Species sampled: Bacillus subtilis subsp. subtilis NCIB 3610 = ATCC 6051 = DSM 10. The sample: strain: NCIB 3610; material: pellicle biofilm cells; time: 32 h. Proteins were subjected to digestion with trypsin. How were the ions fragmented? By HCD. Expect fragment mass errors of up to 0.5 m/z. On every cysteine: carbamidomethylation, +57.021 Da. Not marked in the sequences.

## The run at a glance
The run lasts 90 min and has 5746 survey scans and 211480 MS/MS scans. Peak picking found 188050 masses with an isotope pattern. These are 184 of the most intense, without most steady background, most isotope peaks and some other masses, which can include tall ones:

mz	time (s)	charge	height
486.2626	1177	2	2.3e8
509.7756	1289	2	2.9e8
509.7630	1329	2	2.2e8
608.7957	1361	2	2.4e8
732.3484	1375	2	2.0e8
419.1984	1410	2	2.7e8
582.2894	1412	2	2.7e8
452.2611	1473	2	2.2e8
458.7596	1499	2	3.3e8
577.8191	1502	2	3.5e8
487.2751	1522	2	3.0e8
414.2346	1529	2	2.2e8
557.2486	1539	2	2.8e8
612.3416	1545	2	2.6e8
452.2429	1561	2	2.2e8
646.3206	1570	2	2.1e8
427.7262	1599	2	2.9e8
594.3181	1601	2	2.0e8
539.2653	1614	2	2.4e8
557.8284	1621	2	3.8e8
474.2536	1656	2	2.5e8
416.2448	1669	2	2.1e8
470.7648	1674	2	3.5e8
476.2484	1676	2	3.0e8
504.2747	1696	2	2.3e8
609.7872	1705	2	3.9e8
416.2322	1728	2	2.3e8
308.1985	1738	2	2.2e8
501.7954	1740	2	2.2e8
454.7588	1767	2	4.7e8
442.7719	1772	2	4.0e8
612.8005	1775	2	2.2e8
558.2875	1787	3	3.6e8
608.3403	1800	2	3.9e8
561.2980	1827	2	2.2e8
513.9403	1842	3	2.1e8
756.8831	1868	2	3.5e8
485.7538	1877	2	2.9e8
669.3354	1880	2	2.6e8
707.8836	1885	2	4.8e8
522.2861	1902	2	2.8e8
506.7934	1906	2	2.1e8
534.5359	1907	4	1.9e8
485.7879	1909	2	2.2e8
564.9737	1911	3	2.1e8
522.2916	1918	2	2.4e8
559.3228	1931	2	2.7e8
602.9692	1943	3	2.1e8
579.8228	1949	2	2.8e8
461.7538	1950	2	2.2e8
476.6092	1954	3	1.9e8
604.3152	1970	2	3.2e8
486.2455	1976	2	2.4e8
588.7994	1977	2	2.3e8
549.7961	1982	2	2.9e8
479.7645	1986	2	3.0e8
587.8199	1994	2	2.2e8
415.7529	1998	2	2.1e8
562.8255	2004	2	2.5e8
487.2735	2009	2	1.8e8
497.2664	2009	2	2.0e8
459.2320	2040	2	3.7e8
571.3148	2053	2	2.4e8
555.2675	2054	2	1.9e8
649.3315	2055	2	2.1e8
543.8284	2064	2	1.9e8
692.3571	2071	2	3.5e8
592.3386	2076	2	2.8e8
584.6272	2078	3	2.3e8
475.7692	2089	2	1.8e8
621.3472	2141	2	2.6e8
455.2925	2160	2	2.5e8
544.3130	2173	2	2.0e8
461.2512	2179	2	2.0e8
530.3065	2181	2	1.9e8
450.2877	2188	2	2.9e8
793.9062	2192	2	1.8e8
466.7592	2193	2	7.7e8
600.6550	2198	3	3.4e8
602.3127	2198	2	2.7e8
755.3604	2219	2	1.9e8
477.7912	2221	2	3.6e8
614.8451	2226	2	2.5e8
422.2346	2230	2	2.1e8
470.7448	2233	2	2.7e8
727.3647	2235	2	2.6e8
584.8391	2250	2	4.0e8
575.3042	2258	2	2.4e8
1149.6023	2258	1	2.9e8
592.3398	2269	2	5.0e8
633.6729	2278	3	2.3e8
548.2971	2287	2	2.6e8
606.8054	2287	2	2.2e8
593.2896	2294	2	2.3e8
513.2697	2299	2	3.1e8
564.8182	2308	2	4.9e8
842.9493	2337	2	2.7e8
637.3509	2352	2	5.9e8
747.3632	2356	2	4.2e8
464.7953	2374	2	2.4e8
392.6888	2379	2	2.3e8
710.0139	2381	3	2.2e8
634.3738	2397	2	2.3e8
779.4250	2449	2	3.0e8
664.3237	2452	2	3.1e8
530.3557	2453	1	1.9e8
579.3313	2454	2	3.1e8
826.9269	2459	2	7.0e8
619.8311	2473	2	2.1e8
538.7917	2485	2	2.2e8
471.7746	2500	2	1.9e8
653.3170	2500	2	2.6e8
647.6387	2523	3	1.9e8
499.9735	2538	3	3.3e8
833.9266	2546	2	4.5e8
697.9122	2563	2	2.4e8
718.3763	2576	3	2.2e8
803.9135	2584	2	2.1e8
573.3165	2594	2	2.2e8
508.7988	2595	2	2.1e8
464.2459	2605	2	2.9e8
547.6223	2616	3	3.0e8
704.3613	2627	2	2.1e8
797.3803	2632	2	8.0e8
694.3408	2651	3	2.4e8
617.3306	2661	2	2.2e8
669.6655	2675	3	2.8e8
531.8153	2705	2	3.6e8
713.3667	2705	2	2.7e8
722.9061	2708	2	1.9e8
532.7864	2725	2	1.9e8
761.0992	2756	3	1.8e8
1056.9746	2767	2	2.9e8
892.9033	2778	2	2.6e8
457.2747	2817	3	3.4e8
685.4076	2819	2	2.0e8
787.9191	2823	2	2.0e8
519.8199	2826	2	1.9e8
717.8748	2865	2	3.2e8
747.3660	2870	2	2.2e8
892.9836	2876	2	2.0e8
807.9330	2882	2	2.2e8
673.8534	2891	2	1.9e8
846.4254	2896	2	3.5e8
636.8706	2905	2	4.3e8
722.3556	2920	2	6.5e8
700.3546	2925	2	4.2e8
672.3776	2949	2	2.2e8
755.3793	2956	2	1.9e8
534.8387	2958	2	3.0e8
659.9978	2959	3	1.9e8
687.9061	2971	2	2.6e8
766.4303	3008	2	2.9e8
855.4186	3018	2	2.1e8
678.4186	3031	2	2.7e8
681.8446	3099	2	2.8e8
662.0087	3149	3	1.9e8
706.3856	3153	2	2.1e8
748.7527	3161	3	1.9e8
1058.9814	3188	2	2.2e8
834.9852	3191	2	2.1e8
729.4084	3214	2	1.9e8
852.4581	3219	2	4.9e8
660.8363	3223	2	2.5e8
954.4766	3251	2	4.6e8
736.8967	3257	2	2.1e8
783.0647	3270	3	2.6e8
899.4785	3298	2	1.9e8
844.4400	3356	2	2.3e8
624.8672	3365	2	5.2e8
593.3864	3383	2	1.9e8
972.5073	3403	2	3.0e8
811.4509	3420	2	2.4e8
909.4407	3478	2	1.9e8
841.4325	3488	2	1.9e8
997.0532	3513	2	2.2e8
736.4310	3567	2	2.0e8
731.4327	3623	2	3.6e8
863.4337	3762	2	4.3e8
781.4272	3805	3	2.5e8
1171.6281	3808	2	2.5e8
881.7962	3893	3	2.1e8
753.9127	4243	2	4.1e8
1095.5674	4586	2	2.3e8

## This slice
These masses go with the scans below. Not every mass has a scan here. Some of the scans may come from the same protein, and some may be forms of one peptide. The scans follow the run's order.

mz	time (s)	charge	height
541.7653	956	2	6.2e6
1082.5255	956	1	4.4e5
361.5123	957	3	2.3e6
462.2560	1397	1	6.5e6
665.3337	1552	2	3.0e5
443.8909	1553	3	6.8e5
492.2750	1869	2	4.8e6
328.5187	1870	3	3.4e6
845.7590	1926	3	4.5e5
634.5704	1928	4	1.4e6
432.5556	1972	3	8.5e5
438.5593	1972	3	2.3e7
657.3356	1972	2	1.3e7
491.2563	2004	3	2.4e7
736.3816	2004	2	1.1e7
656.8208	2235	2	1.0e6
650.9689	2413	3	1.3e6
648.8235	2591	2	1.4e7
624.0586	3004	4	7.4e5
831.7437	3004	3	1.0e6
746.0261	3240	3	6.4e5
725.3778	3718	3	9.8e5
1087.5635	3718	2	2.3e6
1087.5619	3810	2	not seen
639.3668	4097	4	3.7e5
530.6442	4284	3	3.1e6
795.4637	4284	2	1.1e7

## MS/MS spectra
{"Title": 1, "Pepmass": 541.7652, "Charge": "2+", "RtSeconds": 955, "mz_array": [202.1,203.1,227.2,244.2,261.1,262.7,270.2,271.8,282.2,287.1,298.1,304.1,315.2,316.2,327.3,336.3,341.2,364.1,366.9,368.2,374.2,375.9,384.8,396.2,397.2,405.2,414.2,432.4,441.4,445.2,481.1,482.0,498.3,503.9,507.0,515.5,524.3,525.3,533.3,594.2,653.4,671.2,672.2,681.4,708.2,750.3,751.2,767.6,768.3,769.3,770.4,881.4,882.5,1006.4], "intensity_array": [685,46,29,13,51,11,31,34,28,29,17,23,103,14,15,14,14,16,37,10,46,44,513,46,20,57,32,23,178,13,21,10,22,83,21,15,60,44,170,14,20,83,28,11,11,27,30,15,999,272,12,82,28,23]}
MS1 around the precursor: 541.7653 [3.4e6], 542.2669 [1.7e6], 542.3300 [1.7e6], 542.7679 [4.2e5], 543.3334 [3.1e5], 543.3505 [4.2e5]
Peak annotations: [(304.1, "y2"), (405.2, "y3"), (271.8, "y4^2"), (671.2, "y5"), (768.3, "y6"), (384.8, "y6^2"), (881.4, "y7"), (441.4, "y7^2"), (498.3, "y8^2"), (202.1, "b2"), (315.2, "b3"), (653.4, "y5-H2O"), (750.3, "y6-H2O"), (298.1, "b3-NH3"), (672.2, "y5+i"), (769.3, "y6+i"), (882.5, "y7+i")]
Call: SNLPEHTER 99%
Source protein: N-acetyl-S-alkylcysteine sulfoxide monooxygenase (cmoJ, O34974)

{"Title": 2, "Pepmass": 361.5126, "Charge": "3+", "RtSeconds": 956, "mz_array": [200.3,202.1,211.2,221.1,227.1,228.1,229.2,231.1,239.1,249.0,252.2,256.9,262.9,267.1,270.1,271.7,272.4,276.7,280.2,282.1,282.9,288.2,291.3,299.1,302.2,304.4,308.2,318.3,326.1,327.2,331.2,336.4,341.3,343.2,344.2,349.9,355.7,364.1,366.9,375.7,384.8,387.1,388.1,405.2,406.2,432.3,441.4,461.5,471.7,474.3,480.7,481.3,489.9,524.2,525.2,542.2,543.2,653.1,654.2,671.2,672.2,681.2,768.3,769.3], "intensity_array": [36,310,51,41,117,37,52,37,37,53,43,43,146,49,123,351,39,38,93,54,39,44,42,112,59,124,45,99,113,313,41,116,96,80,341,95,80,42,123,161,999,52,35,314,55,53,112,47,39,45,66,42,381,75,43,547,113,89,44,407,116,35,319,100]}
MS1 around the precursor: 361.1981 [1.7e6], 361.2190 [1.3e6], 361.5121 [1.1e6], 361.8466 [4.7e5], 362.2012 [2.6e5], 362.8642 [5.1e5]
The same neutral mass as scan 1, in a different charge state and at about the same time. Shared peaks include scan 1's b2, y3, y4^2, y5, y6, y6^2 and y7^2.
Peak annotations: [(405.2, "y3"), (542.2, "y4"), (271.7, "y4^2"), (671.2, "y5"), (336.4, "y5^2"), (768.3, "y6"), (384.8, "y6^2"), (441.4, "y7^2"), (202.1, "b2"), (387.1, "y3-H2O"), (375.7, "y6-H2O^2"), (355.7, "precursor-H2O^3"), (406.2, "y3+i"), (543.2, "y4+i"), (672.2, "y5+i"), (769.3, "y6+i")]
Call: SNLPEHTER 99%
Source protein: N-acetyl-S-alkylcysteine sulfoxide monooxygenase (cmoJ, O34974)

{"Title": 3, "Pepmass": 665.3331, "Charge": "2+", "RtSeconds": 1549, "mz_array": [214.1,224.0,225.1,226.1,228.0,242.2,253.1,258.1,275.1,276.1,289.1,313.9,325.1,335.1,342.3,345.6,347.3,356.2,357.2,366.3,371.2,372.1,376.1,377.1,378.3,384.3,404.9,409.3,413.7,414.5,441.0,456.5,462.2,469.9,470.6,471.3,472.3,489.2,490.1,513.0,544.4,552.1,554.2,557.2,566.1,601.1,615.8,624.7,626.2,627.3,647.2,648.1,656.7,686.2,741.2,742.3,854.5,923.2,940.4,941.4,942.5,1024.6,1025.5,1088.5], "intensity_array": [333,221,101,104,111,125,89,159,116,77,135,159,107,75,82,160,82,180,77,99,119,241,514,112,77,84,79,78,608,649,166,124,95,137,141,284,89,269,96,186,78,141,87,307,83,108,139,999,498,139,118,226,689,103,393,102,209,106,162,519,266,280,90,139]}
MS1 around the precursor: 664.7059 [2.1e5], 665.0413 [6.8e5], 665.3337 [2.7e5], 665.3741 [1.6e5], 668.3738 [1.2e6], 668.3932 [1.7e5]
Peak annotations: [(289.1, "y3"), (376.1, "y4"), (489.2, "y5"), (626.2, "y6"), (741.2, "y7"), (854.5, "y8"), (941.4, "y9"), (1088.5, "y10"), (242.2, "b2"), (224.0, "b2-H2O"), (372.1, "b3-NH3"), (686.2, "b6-H2O"), (214.1, "a2"), (371.2, "b3-H2O or y7^2"), (656.7, "precursor-H2O^2"), (377.1, "y4+i"), (490.1, "y5+i"), (627.3, "y6+i"), (742.3, "y7+i"), (942.5, "y9+i")]
Call: QLM[+15.9949]SLDHISGGR 99%
Source protein: N-acetyl-S-alkylcysteine sulfoxide monooxygenase (cmoJ, O34974)

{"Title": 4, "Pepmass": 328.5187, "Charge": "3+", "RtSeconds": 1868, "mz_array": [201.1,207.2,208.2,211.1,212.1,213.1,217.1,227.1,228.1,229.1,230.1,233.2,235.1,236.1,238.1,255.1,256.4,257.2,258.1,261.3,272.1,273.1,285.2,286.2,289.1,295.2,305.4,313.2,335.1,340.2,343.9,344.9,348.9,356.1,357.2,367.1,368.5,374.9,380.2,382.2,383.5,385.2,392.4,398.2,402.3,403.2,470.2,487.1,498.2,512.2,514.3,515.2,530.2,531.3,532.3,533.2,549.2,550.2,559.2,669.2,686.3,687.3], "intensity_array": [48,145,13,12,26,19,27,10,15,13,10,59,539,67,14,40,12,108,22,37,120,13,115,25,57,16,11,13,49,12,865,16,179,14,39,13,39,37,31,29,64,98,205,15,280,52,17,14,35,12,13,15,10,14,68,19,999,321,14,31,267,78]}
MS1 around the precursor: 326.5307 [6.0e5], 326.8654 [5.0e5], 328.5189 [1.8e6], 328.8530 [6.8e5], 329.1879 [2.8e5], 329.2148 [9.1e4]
Peak annotations: [(289.1, "y2"), (402.3, "y3"), (549.2, "y4"), (686.3, "y5"), (343.9, "y5^2"), (392.4, "y6^2"), (201.1, "b2"), (272.1, "y2-NH3"), (385.2, "y3-NH3"), (403.2, "y3+i"), (550.2, "y4+i"), (687.3, "y5+i")]
Call: SIPHFLNR 99%
Source protein: N-acetyl-S-alkylcysteine sulfoxide monooxygenase (cmoJ, O34974)

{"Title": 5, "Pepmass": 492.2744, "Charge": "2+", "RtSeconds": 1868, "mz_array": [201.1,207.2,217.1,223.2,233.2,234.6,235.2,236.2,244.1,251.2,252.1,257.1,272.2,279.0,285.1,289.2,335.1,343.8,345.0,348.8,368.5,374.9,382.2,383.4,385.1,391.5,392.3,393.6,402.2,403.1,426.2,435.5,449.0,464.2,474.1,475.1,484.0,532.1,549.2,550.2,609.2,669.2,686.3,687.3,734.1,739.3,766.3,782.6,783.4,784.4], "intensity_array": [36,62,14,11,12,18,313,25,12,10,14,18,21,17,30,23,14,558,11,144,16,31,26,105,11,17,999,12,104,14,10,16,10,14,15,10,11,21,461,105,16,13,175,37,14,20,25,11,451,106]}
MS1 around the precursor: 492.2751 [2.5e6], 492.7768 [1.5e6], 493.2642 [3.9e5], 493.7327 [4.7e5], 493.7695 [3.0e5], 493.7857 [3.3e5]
The same neutral mass as scan 4, in a different charge state and at about the same time. Recurring here: that scan's b2, y2, y3, y4, y5, y5^2 and y6^2.
Peak annotations: [(289.2, "y2"), (402.2, "y3"), (549.2, "y4"), (686.3, "y5"), (343.8, "y5^2"), (783.4, "y6"), (392.3, "y6^2"), (201.1, "b2"), (272.2, "y2-NH3"), (766.3, "y6-NH3"), (403.1, "y3+i"), (550.2, "y4+i"), (687.3, "y5+i"), (784.4, "y6+i")]
Call: SIPHFLNR 99%
Source protein: N-acetyl-S-alkylcysteine sulfoxide monooxygenase (cmoJ, O34974)

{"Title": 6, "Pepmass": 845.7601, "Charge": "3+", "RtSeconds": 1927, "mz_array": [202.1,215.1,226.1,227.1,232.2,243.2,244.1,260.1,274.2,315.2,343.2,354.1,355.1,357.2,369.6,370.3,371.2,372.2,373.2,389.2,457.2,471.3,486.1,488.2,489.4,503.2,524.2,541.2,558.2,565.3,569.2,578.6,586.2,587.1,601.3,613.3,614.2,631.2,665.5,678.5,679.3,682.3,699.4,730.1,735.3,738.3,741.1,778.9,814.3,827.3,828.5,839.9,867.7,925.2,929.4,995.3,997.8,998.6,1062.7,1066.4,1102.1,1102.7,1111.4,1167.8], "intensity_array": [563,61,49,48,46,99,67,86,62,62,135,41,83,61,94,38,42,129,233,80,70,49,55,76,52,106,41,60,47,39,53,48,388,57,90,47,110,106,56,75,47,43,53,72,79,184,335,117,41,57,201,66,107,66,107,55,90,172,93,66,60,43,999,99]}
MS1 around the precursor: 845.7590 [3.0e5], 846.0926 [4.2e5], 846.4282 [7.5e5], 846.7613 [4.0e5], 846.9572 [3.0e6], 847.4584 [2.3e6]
Against scan 2, this peptide measures about 1452.74 Da heavier. Recurring here: scan 2's b2. Moved by the same mass, divided by the ion's charge: that scan's y4^2 to 997.8 (y16^2 here), y5^2 to 1062.7 (y17^2 here), y6^2 to 1111.4 (y18^2 here), y7^2 to 1167.8 (y19^2 here).
Peak annotations: [(274.2, "y2"), (373.2, "y3"), (488.2, "y4"), (601.3, "y5"), (738.3, "y6"), (369.6, "y6^2"), (995.3, "y8"), (1066.4, "y9"), (814.3, "y13^2"), (586.2, "y14^3"), (929.4, "y15^2"), (997.8, "y16^2"), (1062.7, "y17^2"), (1111.4, "y18^2"), (741.1, "y18^3"), (1167.8, "y19^2"), (778.9, "y19^3"), (202.1, "b2"), (315.2, "b3"), (541.2, "b5"), (614.2, "b10^2"), (355.1, "y3-H2O")]
Call: SNLPEHTERYEIAQEHLDVVR 99%
Source protein: N-acetyl-S-alkylcysteine sulfoxide monooxygenase (cmoJ, O34974)

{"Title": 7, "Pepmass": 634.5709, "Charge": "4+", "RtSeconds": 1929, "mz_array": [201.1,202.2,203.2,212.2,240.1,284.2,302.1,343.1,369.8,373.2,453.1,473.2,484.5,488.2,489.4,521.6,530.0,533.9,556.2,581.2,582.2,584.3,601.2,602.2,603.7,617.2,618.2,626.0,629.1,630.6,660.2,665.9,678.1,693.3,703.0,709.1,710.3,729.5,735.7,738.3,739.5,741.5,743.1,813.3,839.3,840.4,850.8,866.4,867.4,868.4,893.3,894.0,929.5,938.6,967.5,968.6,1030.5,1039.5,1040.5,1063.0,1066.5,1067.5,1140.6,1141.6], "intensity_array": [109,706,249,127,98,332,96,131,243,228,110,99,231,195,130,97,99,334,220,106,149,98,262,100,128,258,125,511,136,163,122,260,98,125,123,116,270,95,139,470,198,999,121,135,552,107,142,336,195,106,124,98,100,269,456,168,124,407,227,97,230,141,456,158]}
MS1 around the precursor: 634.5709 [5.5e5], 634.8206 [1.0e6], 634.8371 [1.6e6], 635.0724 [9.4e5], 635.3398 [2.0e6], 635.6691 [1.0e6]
Same neutral mass as scan 6, at another charge and at about the same time. Shared peaks include that scan's y3, y4, y5, y6, y6^2, y9, y15^2 and y17^2.
Peak annotations: [(373.2, "y3"), (488.2, "y4"), (601.2, "y5"), (738.3, "y6"), (369.8, "y6^2"), (1066.5, "y9"), (533.9, "y9^2"), (929.5, "y15^2"), (665.9, "y16^3"), (1063.0, "y17^2"), (202.2, "b2"), (584.3, "y5-NH3"), (602.2, "y5+i"), (739.5, "y6+i"), (1067.5, "y9+i")]
Call: SNLPEHTERYEIAQEHLDVVR 99%
Source protein: N-acetyl-S-alkylcysteine sulfoxide monooxygenase (cmoJ, O34974)

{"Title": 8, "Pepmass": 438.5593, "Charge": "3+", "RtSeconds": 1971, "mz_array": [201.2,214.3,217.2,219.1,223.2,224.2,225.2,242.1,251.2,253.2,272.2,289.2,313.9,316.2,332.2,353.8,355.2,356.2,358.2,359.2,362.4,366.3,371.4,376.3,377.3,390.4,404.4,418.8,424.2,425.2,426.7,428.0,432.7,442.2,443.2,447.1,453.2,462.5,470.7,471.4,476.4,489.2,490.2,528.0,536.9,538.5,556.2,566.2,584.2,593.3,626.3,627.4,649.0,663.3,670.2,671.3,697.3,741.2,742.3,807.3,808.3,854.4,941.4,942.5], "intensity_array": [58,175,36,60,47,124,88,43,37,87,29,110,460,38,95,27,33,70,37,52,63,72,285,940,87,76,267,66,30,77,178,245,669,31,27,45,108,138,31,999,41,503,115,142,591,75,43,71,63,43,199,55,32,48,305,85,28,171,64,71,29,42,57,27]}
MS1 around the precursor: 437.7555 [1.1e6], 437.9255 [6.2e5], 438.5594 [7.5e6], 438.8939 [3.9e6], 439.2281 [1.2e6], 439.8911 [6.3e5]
Compared with scan 3, this peptide measures about 16.00 Da lighter. Shared peaks include that scan's b2, y3, y4, y5, y6, y7, y8 and y9.
Peak annotations: [(289.2, "y3"), (376.3, "y4"), (489.2, "y5"), (626.3, "y6"), (313.9, "y6^2"), (741.2, "y7"), (371.4, "y7^2"), (854.4, "y8"), (428.0, "y8^2"), (941.4, "y9"), (471.4, "y9^2"), (536.9, "y10^2"), (593.3, "y11^2"), (242.1, "b2"), (462.5, "y9-H2O^2"), (528.0, "y10-H2O^2"), (224.2, "b2-H2O"), (355.2, "b3-H2O"), (442.2, "b4-H2O"), (556.2, "b5-NH3"), (670.2, "b6-H2O"), (404.4, "b7-H2O^2"), (214.3, "a2 or y2-H2O"), (432.7, "precursor-H2O^3"), (377.3, "y4+i"), (490.2, "y5+i"), (627.4, "y6+i"), (671.3, "b6-H2O+i"), (742.3, "y7+i"), (942.5, "y9+i")]
Call: QLMSLDHISGGR 99%
Source protein: N-acetyl-S-alkylcysteine sulfoxide monooxygenase (cmoJ, O34974)

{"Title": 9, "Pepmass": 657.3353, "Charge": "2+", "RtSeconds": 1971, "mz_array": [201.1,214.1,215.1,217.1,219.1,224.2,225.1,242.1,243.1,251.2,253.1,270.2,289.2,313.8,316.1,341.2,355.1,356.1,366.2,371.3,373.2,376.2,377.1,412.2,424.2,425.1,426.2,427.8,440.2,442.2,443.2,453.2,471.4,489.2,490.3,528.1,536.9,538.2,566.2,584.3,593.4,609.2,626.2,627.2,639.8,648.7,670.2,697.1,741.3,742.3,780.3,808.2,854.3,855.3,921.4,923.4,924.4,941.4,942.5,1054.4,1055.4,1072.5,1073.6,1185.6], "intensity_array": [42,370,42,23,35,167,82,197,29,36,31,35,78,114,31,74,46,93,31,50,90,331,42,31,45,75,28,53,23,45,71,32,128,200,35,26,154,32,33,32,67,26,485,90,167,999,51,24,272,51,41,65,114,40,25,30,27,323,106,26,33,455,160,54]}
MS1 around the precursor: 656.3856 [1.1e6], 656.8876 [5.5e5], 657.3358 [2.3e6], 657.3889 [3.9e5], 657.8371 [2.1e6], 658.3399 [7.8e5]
Same neutral mass as scan 8, at another charge and at about the same time. Shared peaks include that scan's y7, y7^2, y8, y8^2, y9, y9^2, y10^2 and y11^2.
Peak annotations: [(289.2, "y3"), (376.2, "y4"), (489.2, "y5"), (626.2, "y6"), (313.8, "y6^2"), (741.3, "y7"), (371.3, "y7^2"), (854.3, "y8"), (427.8, "y8^2"), (941.4, "y9"), (471.4, "y9^2"), (1072.5, "y10"), (536.9, "y10^2"), (1185.6, "y11"), (593.4, "y11^2"), (242.1, "b2"), (373.2, "b3"), (609.2, "y6-NH3"), (923.4, "y9-H2O"), (1055.4, "y10-NH3"), (224.2, "b2-H2O"), (355.1, "b3-H2O"), (356.1, "b3-NH3"), (442.2, "b4-H2O"), (443.2, "b4-NH3"), (670.2, "b6-H2O"), (921.4, "b8-NH3"), (214.1, "a2 or y2-H2O"), (648.7, "precursor-H2O^2"), (377.1, "y4+i"), (490.3, "y5+i"), (627.2, "y6+i"), (742.3, "y7+i"), (855.3, "y8+i"), (942.5, "y9+i"), (1073.6, "y10+i")]
Call: QLMSLDHISGGR 99%
Source protein: N-acetyl-S-alkylcysteine sulfoxide monooxygenase (cmoJ, O34974)

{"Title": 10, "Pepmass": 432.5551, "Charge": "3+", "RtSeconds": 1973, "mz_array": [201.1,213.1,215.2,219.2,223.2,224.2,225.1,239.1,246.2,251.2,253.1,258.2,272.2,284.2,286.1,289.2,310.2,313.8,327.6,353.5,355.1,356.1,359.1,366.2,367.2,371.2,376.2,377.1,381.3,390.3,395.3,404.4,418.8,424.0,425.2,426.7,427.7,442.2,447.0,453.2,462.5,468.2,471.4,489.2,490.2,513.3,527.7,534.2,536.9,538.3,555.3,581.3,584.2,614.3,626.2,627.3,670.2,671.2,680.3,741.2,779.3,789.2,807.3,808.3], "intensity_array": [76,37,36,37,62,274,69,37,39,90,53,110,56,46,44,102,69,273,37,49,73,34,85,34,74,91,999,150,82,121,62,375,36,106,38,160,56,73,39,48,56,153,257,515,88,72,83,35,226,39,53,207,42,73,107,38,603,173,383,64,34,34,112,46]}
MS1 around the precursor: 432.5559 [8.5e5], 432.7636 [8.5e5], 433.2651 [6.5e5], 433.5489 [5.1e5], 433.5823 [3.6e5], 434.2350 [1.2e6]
Against scan 9, this peptide measures about 18.01 Da lighter. The peaks in common include that scan's y3, y4, y5, y6, y6^2, y7 and y7^2. Moved by the same mass, divided by the ion's charge: that scan's y10^2 to 527.7, y11^2 to 584.2.
Peak annotations: [(289.2, "y3"), (376.2, "y4"), (489.2, "y5"), (626.2, "y6"), (313.8, "y6^2"), (741.2, "y7"), (371.2, "y7^2"), (527.7, "y10^2"), (584.2, "y11^2"), (442.2, "b4"), (555.3, "b5"), (670.2, "b6"), (807.3, "b7"), (404.4, "b7^2"), (359.1, "y4-NH3"), (224.2, "b2-H2O"), (355.1, "b3-H2O"), (426.7, "precursor-H2O^3"), (377.1, "y4+i"), (490.2, "y5+i"), (627.3, "y6+i"), (671.2, "b6+i"), (808.3, "b7+i")]
Call: QLMS[-18.0106]LDHISGGR 90%
Source protein: N-acetyl-S-alkylcysteine sulfoxide monooxygenase (cmoJ, O34974)

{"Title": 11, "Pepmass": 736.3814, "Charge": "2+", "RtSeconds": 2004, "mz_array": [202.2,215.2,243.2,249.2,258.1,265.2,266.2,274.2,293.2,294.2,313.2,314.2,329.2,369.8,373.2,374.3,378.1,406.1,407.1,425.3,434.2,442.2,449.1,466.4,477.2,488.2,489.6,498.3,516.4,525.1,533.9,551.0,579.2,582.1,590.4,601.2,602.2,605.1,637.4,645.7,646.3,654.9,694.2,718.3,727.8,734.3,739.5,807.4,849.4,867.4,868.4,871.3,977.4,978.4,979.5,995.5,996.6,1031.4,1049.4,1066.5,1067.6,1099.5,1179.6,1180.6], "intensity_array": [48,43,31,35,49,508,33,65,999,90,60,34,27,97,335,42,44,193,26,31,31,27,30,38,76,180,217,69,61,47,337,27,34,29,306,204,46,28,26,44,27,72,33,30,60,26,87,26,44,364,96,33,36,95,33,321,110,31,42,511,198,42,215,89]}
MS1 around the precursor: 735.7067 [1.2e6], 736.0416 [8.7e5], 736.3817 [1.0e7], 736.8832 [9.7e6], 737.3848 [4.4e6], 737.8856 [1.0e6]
Compared with scan 7, the neutral mass is about 1063.51 Da lighter. Shared peaks include that scan's y3, y4, y5, y6^2, y9 and y9^2.
Peak annotations: [(274.2, "y2"), (373.2, "y3"), (488.2, "y4"), (601.2, "y5"), (369.8, "y6^2"), (867.4, "y7"), (434.2, "y7^2"), (995.5, "y8"), (498.3, "y8^2"), (1066.5, "y9"), (533.9, "y9^2"), (1179.6, "y10"), (590.4, "y10^2"), (654.9, "y11^2"), (293.2, "b2"), (406.1, "b3"), (477.2, "b4"), (734.3, "b6"), (871.3, "b7"), (1099.5, "b9"), (849.4, "y7-H2O"), (977.4, "y8-H2O"), (978.4, "y8-NH3"), (265.2, "a2"), (378.1, "a3"), (449.1, "a4"), (374.3, "y3+i"), (407.1, "b3+i"), (602.2, "y5+i"), (868.4, "y7+i"), (979.5, "y8-NH3+i"), (996.6, "y8+i"), (1067.6, "y9+i"), (1180.6, "y10+i")]
Call: YEIAQEHLDVVR 99%
Source protein: N-acetyl-S-alkylcysteine sulfoxide monooxygenase (cmoJ, O34974)

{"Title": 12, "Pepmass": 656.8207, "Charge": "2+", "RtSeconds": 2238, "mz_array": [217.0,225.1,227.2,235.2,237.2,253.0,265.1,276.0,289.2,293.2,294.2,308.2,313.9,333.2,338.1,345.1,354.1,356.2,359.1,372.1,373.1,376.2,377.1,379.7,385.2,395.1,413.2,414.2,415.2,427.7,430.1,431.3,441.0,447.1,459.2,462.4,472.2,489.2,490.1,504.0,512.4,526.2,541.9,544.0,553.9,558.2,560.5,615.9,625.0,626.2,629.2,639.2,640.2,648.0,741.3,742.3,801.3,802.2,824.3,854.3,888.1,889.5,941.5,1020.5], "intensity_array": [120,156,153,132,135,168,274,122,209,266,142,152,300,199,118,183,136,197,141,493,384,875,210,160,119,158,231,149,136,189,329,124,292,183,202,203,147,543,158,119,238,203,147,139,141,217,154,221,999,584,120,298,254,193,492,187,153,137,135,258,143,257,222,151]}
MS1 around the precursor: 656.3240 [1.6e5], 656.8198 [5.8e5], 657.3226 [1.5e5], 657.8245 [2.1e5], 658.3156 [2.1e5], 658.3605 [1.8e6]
Relative to scan 3, this peptide measures about 17.02 Da lighter. The peaks in common include scan 3's y3, y4, y5, y7, y8 and y9. Moved by the same mass: that scan's b2 to 225.1.
Peak annotations: [(289.2, "y3"), (376.2, "y4"), (489.2, "y5"), (313.9, "y6^2"), (741.3, "y7"), (854.3, "y8"), (427.7, "y8^2"), (941.5, "y9"), (225.1, "b2"), (372.1, "b3"), (459.2, "b4"), (824.3, "b7"), (359.1, "y4-NH3"), (472.2, "y5-NH3"), (354.1, "b3-H2O"), (441.0, "b4-H2O"), (648.0, "precursor-H2O^2"), (377.1, "y4+i"), (490.1, "y5+i"), (742.3, "y7+i")]
Call: [-17.0265]-QLM[+15.9949]SLDHISGGR 99%
Source protein: N-acetyl-S-alkylcysteine sulfoxide monooxygenase (cmoJ, O34974)

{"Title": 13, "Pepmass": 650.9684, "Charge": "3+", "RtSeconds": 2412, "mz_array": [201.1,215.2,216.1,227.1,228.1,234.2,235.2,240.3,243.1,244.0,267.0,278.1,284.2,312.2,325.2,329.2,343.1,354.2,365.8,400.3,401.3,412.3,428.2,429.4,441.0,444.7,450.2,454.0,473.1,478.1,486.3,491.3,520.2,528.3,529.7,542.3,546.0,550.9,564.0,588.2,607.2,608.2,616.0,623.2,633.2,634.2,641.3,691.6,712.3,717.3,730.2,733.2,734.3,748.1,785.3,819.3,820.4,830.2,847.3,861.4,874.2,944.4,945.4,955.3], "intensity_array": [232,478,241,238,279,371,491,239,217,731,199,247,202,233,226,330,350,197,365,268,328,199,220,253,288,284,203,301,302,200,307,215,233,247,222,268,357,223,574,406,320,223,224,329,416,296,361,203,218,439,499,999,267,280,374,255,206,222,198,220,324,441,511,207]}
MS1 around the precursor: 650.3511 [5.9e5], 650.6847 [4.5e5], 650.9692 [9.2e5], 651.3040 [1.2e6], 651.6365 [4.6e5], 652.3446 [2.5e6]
Peak annotations: [(278.1, "y2"), (441.0, "y3"), (588.2, "y4"), (717.3, "y5"), (830.2, "y6"), (944.4, "y7"), (235.2, "b2"), (564.0, "b5"), (748.1, "b7"), (819.3, "b8"), (454.0, "b9^2"), (444.7, "b9-H2O^2")]
Call: HPDVDPSASTNIEFYMK 99%
Source protein: N-acetyl-S-alkylcysteine sulfoxide monooxygenase (cmoJ, O34974)

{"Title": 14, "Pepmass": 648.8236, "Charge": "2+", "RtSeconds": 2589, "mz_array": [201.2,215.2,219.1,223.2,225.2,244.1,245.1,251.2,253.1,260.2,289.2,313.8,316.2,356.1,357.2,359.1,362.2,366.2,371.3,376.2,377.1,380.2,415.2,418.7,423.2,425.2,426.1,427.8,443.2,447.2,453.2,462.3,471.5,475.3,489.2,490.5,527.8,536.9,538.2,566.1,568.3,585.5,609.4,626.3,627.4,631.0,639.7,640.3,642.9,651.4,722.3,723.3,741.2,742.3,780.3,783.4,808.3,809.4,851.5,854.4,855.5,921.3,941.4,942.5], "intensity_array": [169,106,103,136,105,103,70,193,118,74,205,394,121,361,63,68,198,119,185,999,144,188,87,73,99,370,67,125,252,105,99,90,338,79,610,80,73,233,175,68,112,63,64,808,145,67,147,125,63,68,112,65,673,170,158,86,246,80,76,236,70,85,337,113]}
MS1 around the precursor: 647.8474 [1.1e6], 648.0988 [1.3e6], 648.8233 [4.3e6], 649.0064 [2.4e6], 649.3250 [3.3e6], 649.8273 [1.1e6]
Compared with scan 12, this peptide measures about 15.99 Da lighter. Shared peaks include scan 12's y3, y4, y5, y6^2, y7, y8, y8^2 and y9. Shifted by that mass: scan 12's b3 to 356.1, b4 to 443.2, b7 to 808.3.
Peak annotations: [(289.2, "y3"), (376.2, "y4"), (489.2, "y5"), (626.3, "y6"), (313.8, "y6^2"), (741.2, "y7"), (371.3, "y7^2"), (854.4, "y8"), (427.8, "y8^2"), (941.4, "y9"), (471.5, "y9^2"), (536.9, "y10^2"), (225.2, "b2"), (356.1, "b3"), (443.2, "b4"), (808.3, "b7"), (921.3, "b8"), (359.1, "y4-NH3"), (609.4, "y6-NH3"), (418.7, "y8-H2O^2"), (527.8, "y10-H2O^2"), (425.2, "b4-H2O"), (538.2, "b5-H2O"), (415.2, "a4"), (780.3, "a7"), (639.7, "precursor-H2O^2"), (357.2, "b3+i"), (377.1, "y4+i"), (627.4, "y6+i"), (742.3, "y7+i"), (809.4, "b7+i"), (855.5, "y8+i"), (942.5, "y9+i")]
Call: [-17.0265]-QLMSLDHISGGR 99%
Source protein: N-acetyl-S-alkylcysteine sulfoxide monooxygenase (cmoJ, O34974)

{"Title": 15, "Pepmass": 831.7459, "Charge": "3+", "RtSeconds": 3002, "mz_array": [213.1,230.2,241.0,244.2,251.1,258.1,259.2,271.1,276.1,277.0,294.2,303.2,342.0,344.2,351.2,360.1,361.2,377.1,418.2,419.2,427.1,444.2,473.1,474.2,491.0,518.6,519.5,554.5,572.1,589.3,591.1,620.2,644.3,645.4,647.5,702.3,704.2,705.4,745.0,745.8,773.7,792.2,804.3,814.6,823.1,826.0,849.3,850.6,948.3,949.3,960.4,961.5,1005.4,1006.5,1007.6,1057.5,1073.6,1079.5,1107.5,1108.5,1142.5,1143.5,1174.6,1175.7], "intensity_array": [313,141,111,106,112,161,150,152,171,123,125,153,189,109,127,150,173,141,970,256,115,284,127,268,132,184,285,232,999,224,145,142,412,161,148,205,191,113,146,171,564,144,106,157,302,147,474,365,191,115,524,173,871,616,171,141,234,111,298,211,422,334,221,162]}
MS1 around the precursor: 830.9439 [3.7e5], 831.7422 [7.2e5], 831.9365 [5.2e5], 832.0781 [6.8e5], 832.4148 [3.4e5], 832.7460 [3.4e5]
Peak annotations: [(361.2, "y2"), (418.2, "y3"), (792.2, "y7"), (849.3, "y8"), (948.3, "y9"), (1005.4, "y10"), (1142.5, "y11"), (572.1, "y11^2"), (258.1, "b2"), (444.2, "b4"), (704.2, "b6"), (518.6, "b9^2"), (1107.5, "b10"), (745.0, "b13^2"), (823.1, "b15^2"), (344.2, "y2-NH3"), (427.1, "b4-NH3"), (230.2, "a2"), (1079.5, "a10"), (554.5, "b10^2 or y16^3"), (773.7, "b14^2 or b22^3"), (826.0, "precursor-H2O^3"), (419.2, "y3+i"), (705.4, "b6+i"), (949.3, "y9+i"), (1006.5, "y10+i"), (1108.5, "b10+i"), (1143.5, "y11+i")]
Call: TRADFIQFGAMIHGVGGTTDGWR 99%
Source protein: N-acetyl-S-alkylcysteine sulfoxide monooxygenase (cmoJ, O34974)

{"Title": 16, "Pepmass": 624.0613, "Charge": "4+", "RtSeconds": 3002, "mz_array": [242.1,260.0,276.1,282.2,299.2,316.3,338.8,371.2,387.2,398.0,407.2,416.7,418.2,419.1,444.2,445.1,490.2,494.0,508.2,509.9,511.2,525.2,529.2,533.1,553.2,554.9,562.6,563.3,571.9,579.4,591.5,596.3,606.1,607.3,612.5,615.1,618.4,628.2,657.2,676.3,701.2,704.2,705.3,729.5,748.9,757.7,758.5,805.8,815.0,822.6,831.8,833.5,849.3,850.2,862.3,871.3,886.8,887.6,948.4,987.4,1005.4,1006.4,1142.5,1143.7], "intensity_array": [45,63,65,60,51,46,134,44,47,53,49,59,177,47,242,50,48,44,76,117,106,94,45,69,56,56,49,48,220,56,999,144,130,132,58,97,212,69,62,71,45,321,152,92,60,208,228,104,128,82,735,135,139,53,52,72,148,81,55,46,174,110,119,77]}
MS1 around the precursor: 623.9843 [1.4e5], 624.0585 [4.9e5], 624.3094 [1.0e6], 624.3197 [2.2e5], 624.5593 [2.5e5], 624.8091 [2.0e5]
The same neutral mass as scan 15, at another charge and at about the same time. The peaks in common include scan 15's b4, b6, y3, y8, y9, y10, y11 and y11^2.
Peak annotations: [(418.2, "y3"), (533.1, "y4"), (849.3, "y8"), (948.4, "y9"), (1005.4, "y10"), (1142.5, "y11"), (571.9, "y11^2"), (628.2, "y12^2"), (729.5, "y14^2"), (757.7, "y15^2"), (831.8, "y16^2"), (444.2, "b4"), (704.2, "b6"), (490.2, "b8^2"), (987.4, "y10-H2O"), (591.5, "b5 or y17-H2O^3"), (822.6, "y16-H2O^2 or b15^2"), (419.1, "y3+i"), (445.1, "b4+i"), (705.3, "b6+i"), (850.2, "y8+i"), (1006.4, "y10+i"), (1143.7, "y11+i")]
Call: TRADFIQFGAMIHGVGGTTDGWR 99%
Source protein: N-acetyl-S-alkylcysteine sulfoxide monooxygenase (cmoJ, O34974)

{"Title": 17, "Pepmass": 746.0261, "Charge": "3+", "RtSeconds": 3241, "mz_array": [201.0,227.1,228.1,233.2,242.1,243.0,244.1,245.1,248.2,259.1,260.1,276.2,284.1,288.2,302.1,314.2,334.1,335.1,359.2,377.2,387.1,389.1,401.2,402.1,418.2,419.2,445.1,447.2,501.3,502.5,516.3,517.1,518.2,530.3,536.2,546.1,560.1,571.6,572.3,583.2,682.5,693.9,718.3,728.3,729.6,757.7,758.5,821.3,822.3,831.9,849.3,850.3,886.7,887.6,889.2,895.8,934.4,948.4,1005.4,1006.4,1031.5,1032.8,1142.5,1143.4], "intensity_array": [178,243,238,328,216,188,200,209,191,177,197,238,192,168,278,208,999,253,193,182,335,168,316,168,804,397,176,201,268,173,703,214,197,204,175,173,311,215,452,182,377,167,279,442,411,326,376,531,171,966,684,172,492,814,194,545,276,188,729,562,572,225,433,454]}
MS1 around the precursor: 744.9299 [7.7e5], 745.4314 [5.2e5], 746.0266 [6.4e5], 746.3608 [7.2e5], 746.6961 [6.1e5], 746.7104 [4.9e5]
Relative to scan 15, this peptide measures about 257.16 Da lighter. Recurring here: scan 15's y3, y8, y9, y10 and y11. Shifted by that mass: scan 15's b6 to 447.2 (b4 here).
Peak annotations: [(418.2, "y3"), (849.3, "y8"), (948.4, "y9"), (1005.4, "y10"), (1142.5, "y11"), (571.6, "y11^2"), (693.9, "y13^2"), (729.6, "y14^2"), (757.7, "y15^2"), (895.8, "y17^2"), (334.1, "b3"), (447.2, "b4"), (288.2, "b5^2"), (1031.5, "b20^2"), (1006.4, "y10+i")]
Call: ADFIQFGAMIHGVGGTTDGWR 99%
Source protein: N-acetyl-S-alkylcysteine sulfoxide monooxygenase (cmoJ, O34974)

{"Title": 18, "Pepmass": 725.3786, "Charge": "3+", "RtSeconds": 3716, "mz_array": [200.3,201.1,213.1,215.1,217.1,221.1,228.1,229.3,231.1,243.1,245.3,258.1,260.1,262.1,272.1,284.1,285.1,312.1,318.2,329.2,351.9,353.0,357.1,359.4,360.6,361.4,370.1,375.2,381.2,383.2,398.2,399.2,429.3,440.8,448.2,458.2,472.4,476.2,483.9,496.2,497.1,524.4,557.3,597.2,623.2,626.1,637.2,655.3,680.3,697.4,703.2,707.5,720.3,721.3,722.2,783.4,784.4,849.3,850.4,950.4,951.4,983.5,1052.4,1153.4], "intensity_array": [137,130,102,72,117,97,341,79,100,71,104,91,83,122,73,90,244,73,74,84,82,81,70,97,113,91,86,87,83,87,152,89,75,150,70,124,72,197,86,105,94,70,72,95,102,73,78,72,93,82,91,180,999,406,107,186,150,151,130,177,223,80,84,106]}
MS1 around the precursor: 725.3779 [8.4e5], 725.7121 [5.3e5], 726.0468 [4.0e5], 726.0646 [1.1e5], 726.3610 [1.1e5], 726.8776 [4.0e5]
Peak annotations: [(262.1, "y2"), (375.2, "y3"), (476.2, "y4"), (623.2, "y5"), (312.1, "y5^2"), (720.3, "y6"), (360.6, "y6^2"), (849.3, "y7"), (950.4, "y8"), (228.1, "b2"), (285.1, "b3"), (398.2, "b4"), (655.3, "b7"), (357.1, "y3-H2O"), (458.2, "y4-H2O"), (381.2, "b4-NH3"), (721.3, "y6+i")]
Call: NIGLVGTFSTSFTEPFTISR 99%
Source protein: N-acetyl-S-alkylcysteine sulfoxide monooxygenase (cmoJ, O34974)

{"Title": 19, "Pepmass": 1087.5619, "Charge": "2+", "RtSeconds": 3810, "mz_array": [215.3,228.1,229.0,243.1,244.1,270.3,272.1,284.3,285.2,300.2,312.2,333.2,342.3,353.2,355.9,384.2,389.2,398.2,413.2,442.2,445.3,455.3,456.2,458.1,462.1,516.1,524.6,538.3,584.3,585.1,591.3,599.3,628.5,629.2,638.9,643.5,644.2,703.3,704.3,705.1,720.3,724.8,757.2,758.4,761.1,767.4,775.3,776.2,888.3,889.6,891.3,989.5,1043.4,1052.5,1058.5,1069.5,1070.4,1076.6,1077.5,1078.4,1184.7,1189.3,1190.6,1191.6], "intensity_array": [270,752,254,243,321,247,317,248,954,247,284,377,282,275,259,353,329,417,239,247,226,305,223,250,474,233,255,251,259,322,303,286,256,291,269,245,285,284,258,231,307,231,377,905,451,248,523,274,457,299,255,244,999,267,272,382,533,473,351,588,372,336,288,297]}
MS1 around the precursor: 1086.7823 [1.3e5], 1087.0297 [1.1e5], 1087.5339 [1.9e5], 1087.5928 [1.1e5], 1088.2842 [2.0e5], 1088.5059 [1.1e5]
The same neutral mass as scan 18, at another charge, but 2 min later. Recurring here: scan 18's b2, b3, b4 and y6.
Peak annotations: [(720.3, "y6"), (1184.7, "y10"), (643.5, "y11^2"), (228.1, "b2"), (285.2, "b3"), (398.2, "b4"), (703.3, "y6-NH3"), (1078.4, "precursor-H2O^2")]
Call: NIGLVGTFSTSFTEPFTISR 90%
Source protein: N-acetyl-S-alkylcysteine sulfoxide monooxygenase (cmoJ, O34974)

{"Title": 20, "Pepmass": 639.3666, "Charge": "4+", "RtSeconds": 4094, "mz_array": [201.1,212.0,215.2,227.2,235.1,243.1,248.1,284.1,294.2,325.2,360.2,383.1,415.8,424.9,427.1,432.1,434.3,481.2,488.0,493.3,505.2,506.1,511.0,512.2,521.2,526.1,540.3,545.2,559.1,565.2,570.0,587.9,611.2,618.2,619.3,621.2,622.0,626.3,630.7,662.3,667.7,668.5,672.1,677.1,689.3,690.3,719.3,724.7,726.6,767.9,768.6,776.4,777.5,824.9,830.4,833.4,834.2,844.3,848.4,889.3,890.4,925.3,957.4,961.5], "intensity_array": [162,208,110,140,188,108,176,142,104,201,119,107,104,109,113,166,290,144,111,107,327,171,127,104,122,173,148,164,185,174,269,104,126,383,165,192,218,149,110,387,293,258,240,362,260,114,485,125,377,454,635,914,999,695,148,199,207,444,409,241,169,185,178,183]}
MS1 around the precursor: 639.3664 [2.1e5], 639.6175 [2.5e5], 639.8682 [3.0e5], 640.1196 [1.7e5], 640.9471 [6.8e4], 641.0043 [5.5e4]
Peak annotations: [(248.1, "y2"), (434.3, "y4"), (505.2, "y5"), (618.2, "y6"), (689.3, "y7"), (776.4, "y8"), (889.3, "y9"), (201.1, "b2"), (726.6, "b12^2"), (833.4, "b14^2"), (767.9, "b13-H2O^2"), (619.3, "y6+i"), (690.3, "y7+i"), (890.4, "y9+i")]
Call: SIPHFLNRFEPITILSALASVTK 90%
Source protein: N-acetyl-S-alkylcysteine sulfoxide monooxygenase (cmoJ, O34974)

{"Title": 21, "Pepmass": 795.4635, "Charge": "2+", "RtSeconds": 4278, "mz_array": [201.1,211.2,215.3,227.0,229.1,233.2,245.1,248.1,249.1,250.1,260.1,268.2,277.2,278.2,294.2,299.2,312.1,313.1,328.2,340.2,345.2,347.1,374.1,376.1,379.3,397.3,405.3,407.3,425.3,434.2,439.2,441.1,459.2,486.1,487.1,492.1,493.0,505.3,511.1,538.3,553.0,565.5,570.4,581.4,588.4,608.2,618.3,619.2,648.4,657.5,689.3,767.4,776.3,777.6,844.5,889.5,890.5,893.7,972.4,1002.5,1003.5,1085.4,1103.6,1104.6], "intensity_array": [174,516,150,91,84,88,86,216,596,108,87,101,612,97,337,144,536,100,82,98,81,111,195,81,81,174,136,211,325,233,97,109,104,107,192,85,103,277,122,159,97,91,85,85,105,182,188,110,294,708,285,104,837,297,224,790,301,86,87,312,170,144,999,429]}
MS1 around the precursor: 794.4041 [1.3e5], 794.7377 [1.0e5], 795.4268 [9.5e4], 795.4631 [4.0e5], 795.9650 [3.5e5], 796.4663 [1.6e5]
Relative to scan 20, the neutral mass is about 964.52 Da lighter. Shared peaks include scan 20's y2, y4, y5, y6, y7, y8 and y9.
Peak annotations: [(248.1, "y2"), (347.1, "y3"), (434.2, "y4"), (505.3, "y5"), (618.3, "y6"), (689.3, "y7"), (345.2, "y7^2"), (776.3, "y8"), (889.5, "y9"), (1002.5, "y10"), (1103.6, "y11"), (657.5, "y13^2"), (277.2, "b2"), (374.1, "b3"), (487.1, "b4"), (972.4, "b9"), (249.1, "a2"), (459.2, "a4"), (890.5, "y9+i"), (1003.5, "y10+i"), (1104.6, "y11+i")]
Call: FEPITILSALASVTK 99%
Source protein: N-acetyl-S-alkylcysteine sulfoxide monooxygenase (cmoJ, O34974)

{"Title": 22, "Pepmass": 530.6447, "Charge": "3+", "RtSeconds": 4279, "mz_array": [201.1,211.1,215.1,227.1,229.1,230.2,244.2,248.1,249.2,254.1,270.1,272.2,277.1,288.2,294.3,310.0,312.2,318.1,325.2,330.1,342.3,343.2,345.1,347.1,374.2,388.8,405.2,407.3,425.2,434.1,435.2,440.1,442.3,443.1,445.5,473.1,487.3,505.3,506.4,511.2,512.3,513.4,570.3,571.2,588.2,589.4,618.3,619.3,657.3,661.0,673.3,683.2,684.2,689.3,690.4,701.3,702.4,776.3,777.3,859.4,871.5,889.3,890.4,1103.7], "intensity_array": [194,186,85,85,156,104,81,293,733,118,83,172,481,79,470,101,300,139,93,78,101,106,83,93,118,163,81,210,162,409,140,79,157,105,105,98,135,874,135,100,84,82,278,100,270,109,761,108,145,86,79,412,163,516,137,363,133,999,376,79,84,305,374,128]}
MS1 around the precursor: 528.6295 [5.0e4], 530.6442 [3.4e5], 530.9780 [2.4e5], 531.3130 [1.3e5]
The same neutral mass as scan 21, at another charge and at about the same time. The peaks in common include scan 21's y4, y5, y6, y7, y7^2, y8, y11 and y13^2.
Peak annotations: [(248.1, "y2"), (347.1, "y3"), (434.1, "y4"), (505.3, "y5"), (618.3, "y6"), (689.3, "y7"), (345.1, "y7^2"), (776.3, "y8"), (388.8, "y8^2"), (445.5, "y9^2"), (1103.7, "y11"), (657.3, "y13^2"), (277.1, "b2"), (374.2, "b3"), (588.2, "b5"), (701.3, "b6"), (330.1, "y3-NH3"), (871.5, "y9-H2O"), (442.3, "b8-H2O^2"), (249.2, "a2"), (673.3, "a6"), (435.2, "y4+i"), (506.4, "y5+i"), (589.4, "b5+i"), (619.3, "y6+i"), (690.4, "y7+i"), (702.4, "b6+i"), (777.3, "y8+i")]
Call: FEPITILSALASVTK 99%
Source protein: N-acetyl-S-alkylcysteine sulfoxide monooxygenase (cmoJ, O34974)

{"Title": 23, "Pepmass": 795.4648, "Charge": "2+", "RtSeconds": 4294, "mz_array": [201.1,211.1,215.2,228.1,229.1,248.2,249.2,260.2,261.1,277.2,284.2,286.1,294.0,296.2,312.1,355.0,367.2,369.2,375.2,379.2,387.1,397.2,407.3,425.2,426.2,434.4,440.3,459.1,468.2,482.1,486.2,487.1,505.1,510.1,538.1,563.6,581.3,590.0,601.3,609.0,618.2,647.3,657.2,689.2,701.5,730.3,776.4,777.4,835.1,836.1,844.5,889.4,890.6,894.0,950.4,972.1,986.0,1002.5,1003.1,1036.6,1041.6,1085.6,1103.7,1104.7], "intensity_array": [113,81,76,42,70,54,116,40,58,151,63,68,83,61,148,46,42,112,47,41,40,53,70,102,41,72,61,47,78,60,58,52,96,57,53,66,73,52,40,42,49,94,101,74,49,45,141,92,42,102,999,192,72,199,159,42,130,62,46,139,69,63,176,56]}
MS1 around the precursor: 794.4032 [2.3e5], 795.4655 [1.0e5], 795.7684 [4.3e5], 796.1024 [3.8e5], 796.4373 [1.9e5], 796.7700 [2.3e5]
Same precursor as scan 21 and at about the same time. Recurring here: scan 21's y5, y6, y7, y8, y9, y10, y11 and y13^2.
Peak annotations: [(248.2, "y2"), (434.4, "y4"), (505.1, "y5"), (618.2, "y6"), (689.2, "y7"), (776.4, "y8"), (889.4, "y9"), (1002.5, "y10"), (1103.7, "y11"), (609.0, "y12^2"), (657.2, "y13^2"), (277.2, "b2"), (601.3, "y6-NH3"), (249.2, "a2"), (459.1, "a4"), (890.6, "y9+i"), (1104.7, "y11+i")]
Call: FEPITILSALASVTK 99%
Source protein: N-acetyl-S-alkylcysteine sulfoxide monooxygenase (cmoJ, O34974)

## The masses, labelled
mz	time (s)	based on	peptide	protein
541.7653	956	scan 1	SNLPEHTER	cmoJ
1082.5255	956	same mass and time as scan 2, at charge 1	SNLPEHTER	cmoJ
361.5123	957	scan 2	SNLPEHTER	cmoJ
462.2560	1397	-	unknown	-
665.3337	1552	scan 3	QLM[+15.9949]SLDHISGGR	cmoJ
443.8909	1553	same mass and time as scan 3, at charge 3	QLM[+15.9949]SLDHISGGR	cmoJ
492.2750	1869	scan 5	SIPHFLNR	cmoJ
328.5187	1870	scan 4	SIPHFLNR	cmoJ
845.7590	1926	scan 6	SNLPEHTERYEIAQEHLDVVR	cmoJ
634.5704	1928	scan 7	SNLPEHTERYEIAQEHLDVVR	cmoJ
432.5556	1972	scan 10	QLMS[-18.0106]LDHISGGR	cmoJ
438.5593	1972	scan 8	QLMSLDHISGGR	cmoJ
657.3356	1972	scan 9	QLMSLDHISGGR	cmoJ
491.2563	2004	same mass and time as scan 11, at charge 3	YEIAQEHLDVVR	cmoJ
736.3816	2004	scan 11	YEIAQEHLDVVR	cmoJ
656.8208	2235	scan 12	[-17.0265]-QLM[+15.9949]SLDHISGGR	cmoJ
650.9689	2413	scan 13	HPDVDPSASTNIEFYMK	cmoJ
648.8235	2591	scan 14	[-17.0265]-QLMSLDHISGGR	cmoJ
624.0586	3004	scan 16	TRADFIQFGAMIHGVGGTTDGWR	cmoJ
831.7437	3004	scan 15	TRADFIQFGAMIHGVGGTTDGWR	cmoJ
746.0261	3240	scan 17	ADFIQFGAMIHGVGGTTDGWR	cmoJ
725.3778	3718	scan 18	NIGLVGTFSTSFTEPFTISR	cmoJ
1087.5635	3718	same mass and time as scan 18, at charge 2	NIGLVGTFSTSFTEPFTISR	cmoJ
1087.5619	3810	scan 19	NIGLVGTFSTSFTEPFTISR	cmoJ
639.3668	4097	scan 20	SIPHFLNRFEPITILSALASVTK	cmoJ
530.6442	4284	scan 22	FEPITILSALASVTK	cmoJ
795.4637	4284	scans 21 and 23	FEPITILSALASVTK	cmoJ

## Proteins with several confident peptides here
- Scans 1, 2, 3, 4, 5, 6, 7, 8, 9, 10, 11, 12, 13, 14, 15, 16, 17, 18, 19, 20, 21, 22 and 23: 11 peptides of N-acetyl-S-alkylcysteine sulfoxide monooxygenase (cmoJ, O34974). These scans cover residues 2-41, 66-120 and 140-160 of its 442 residues.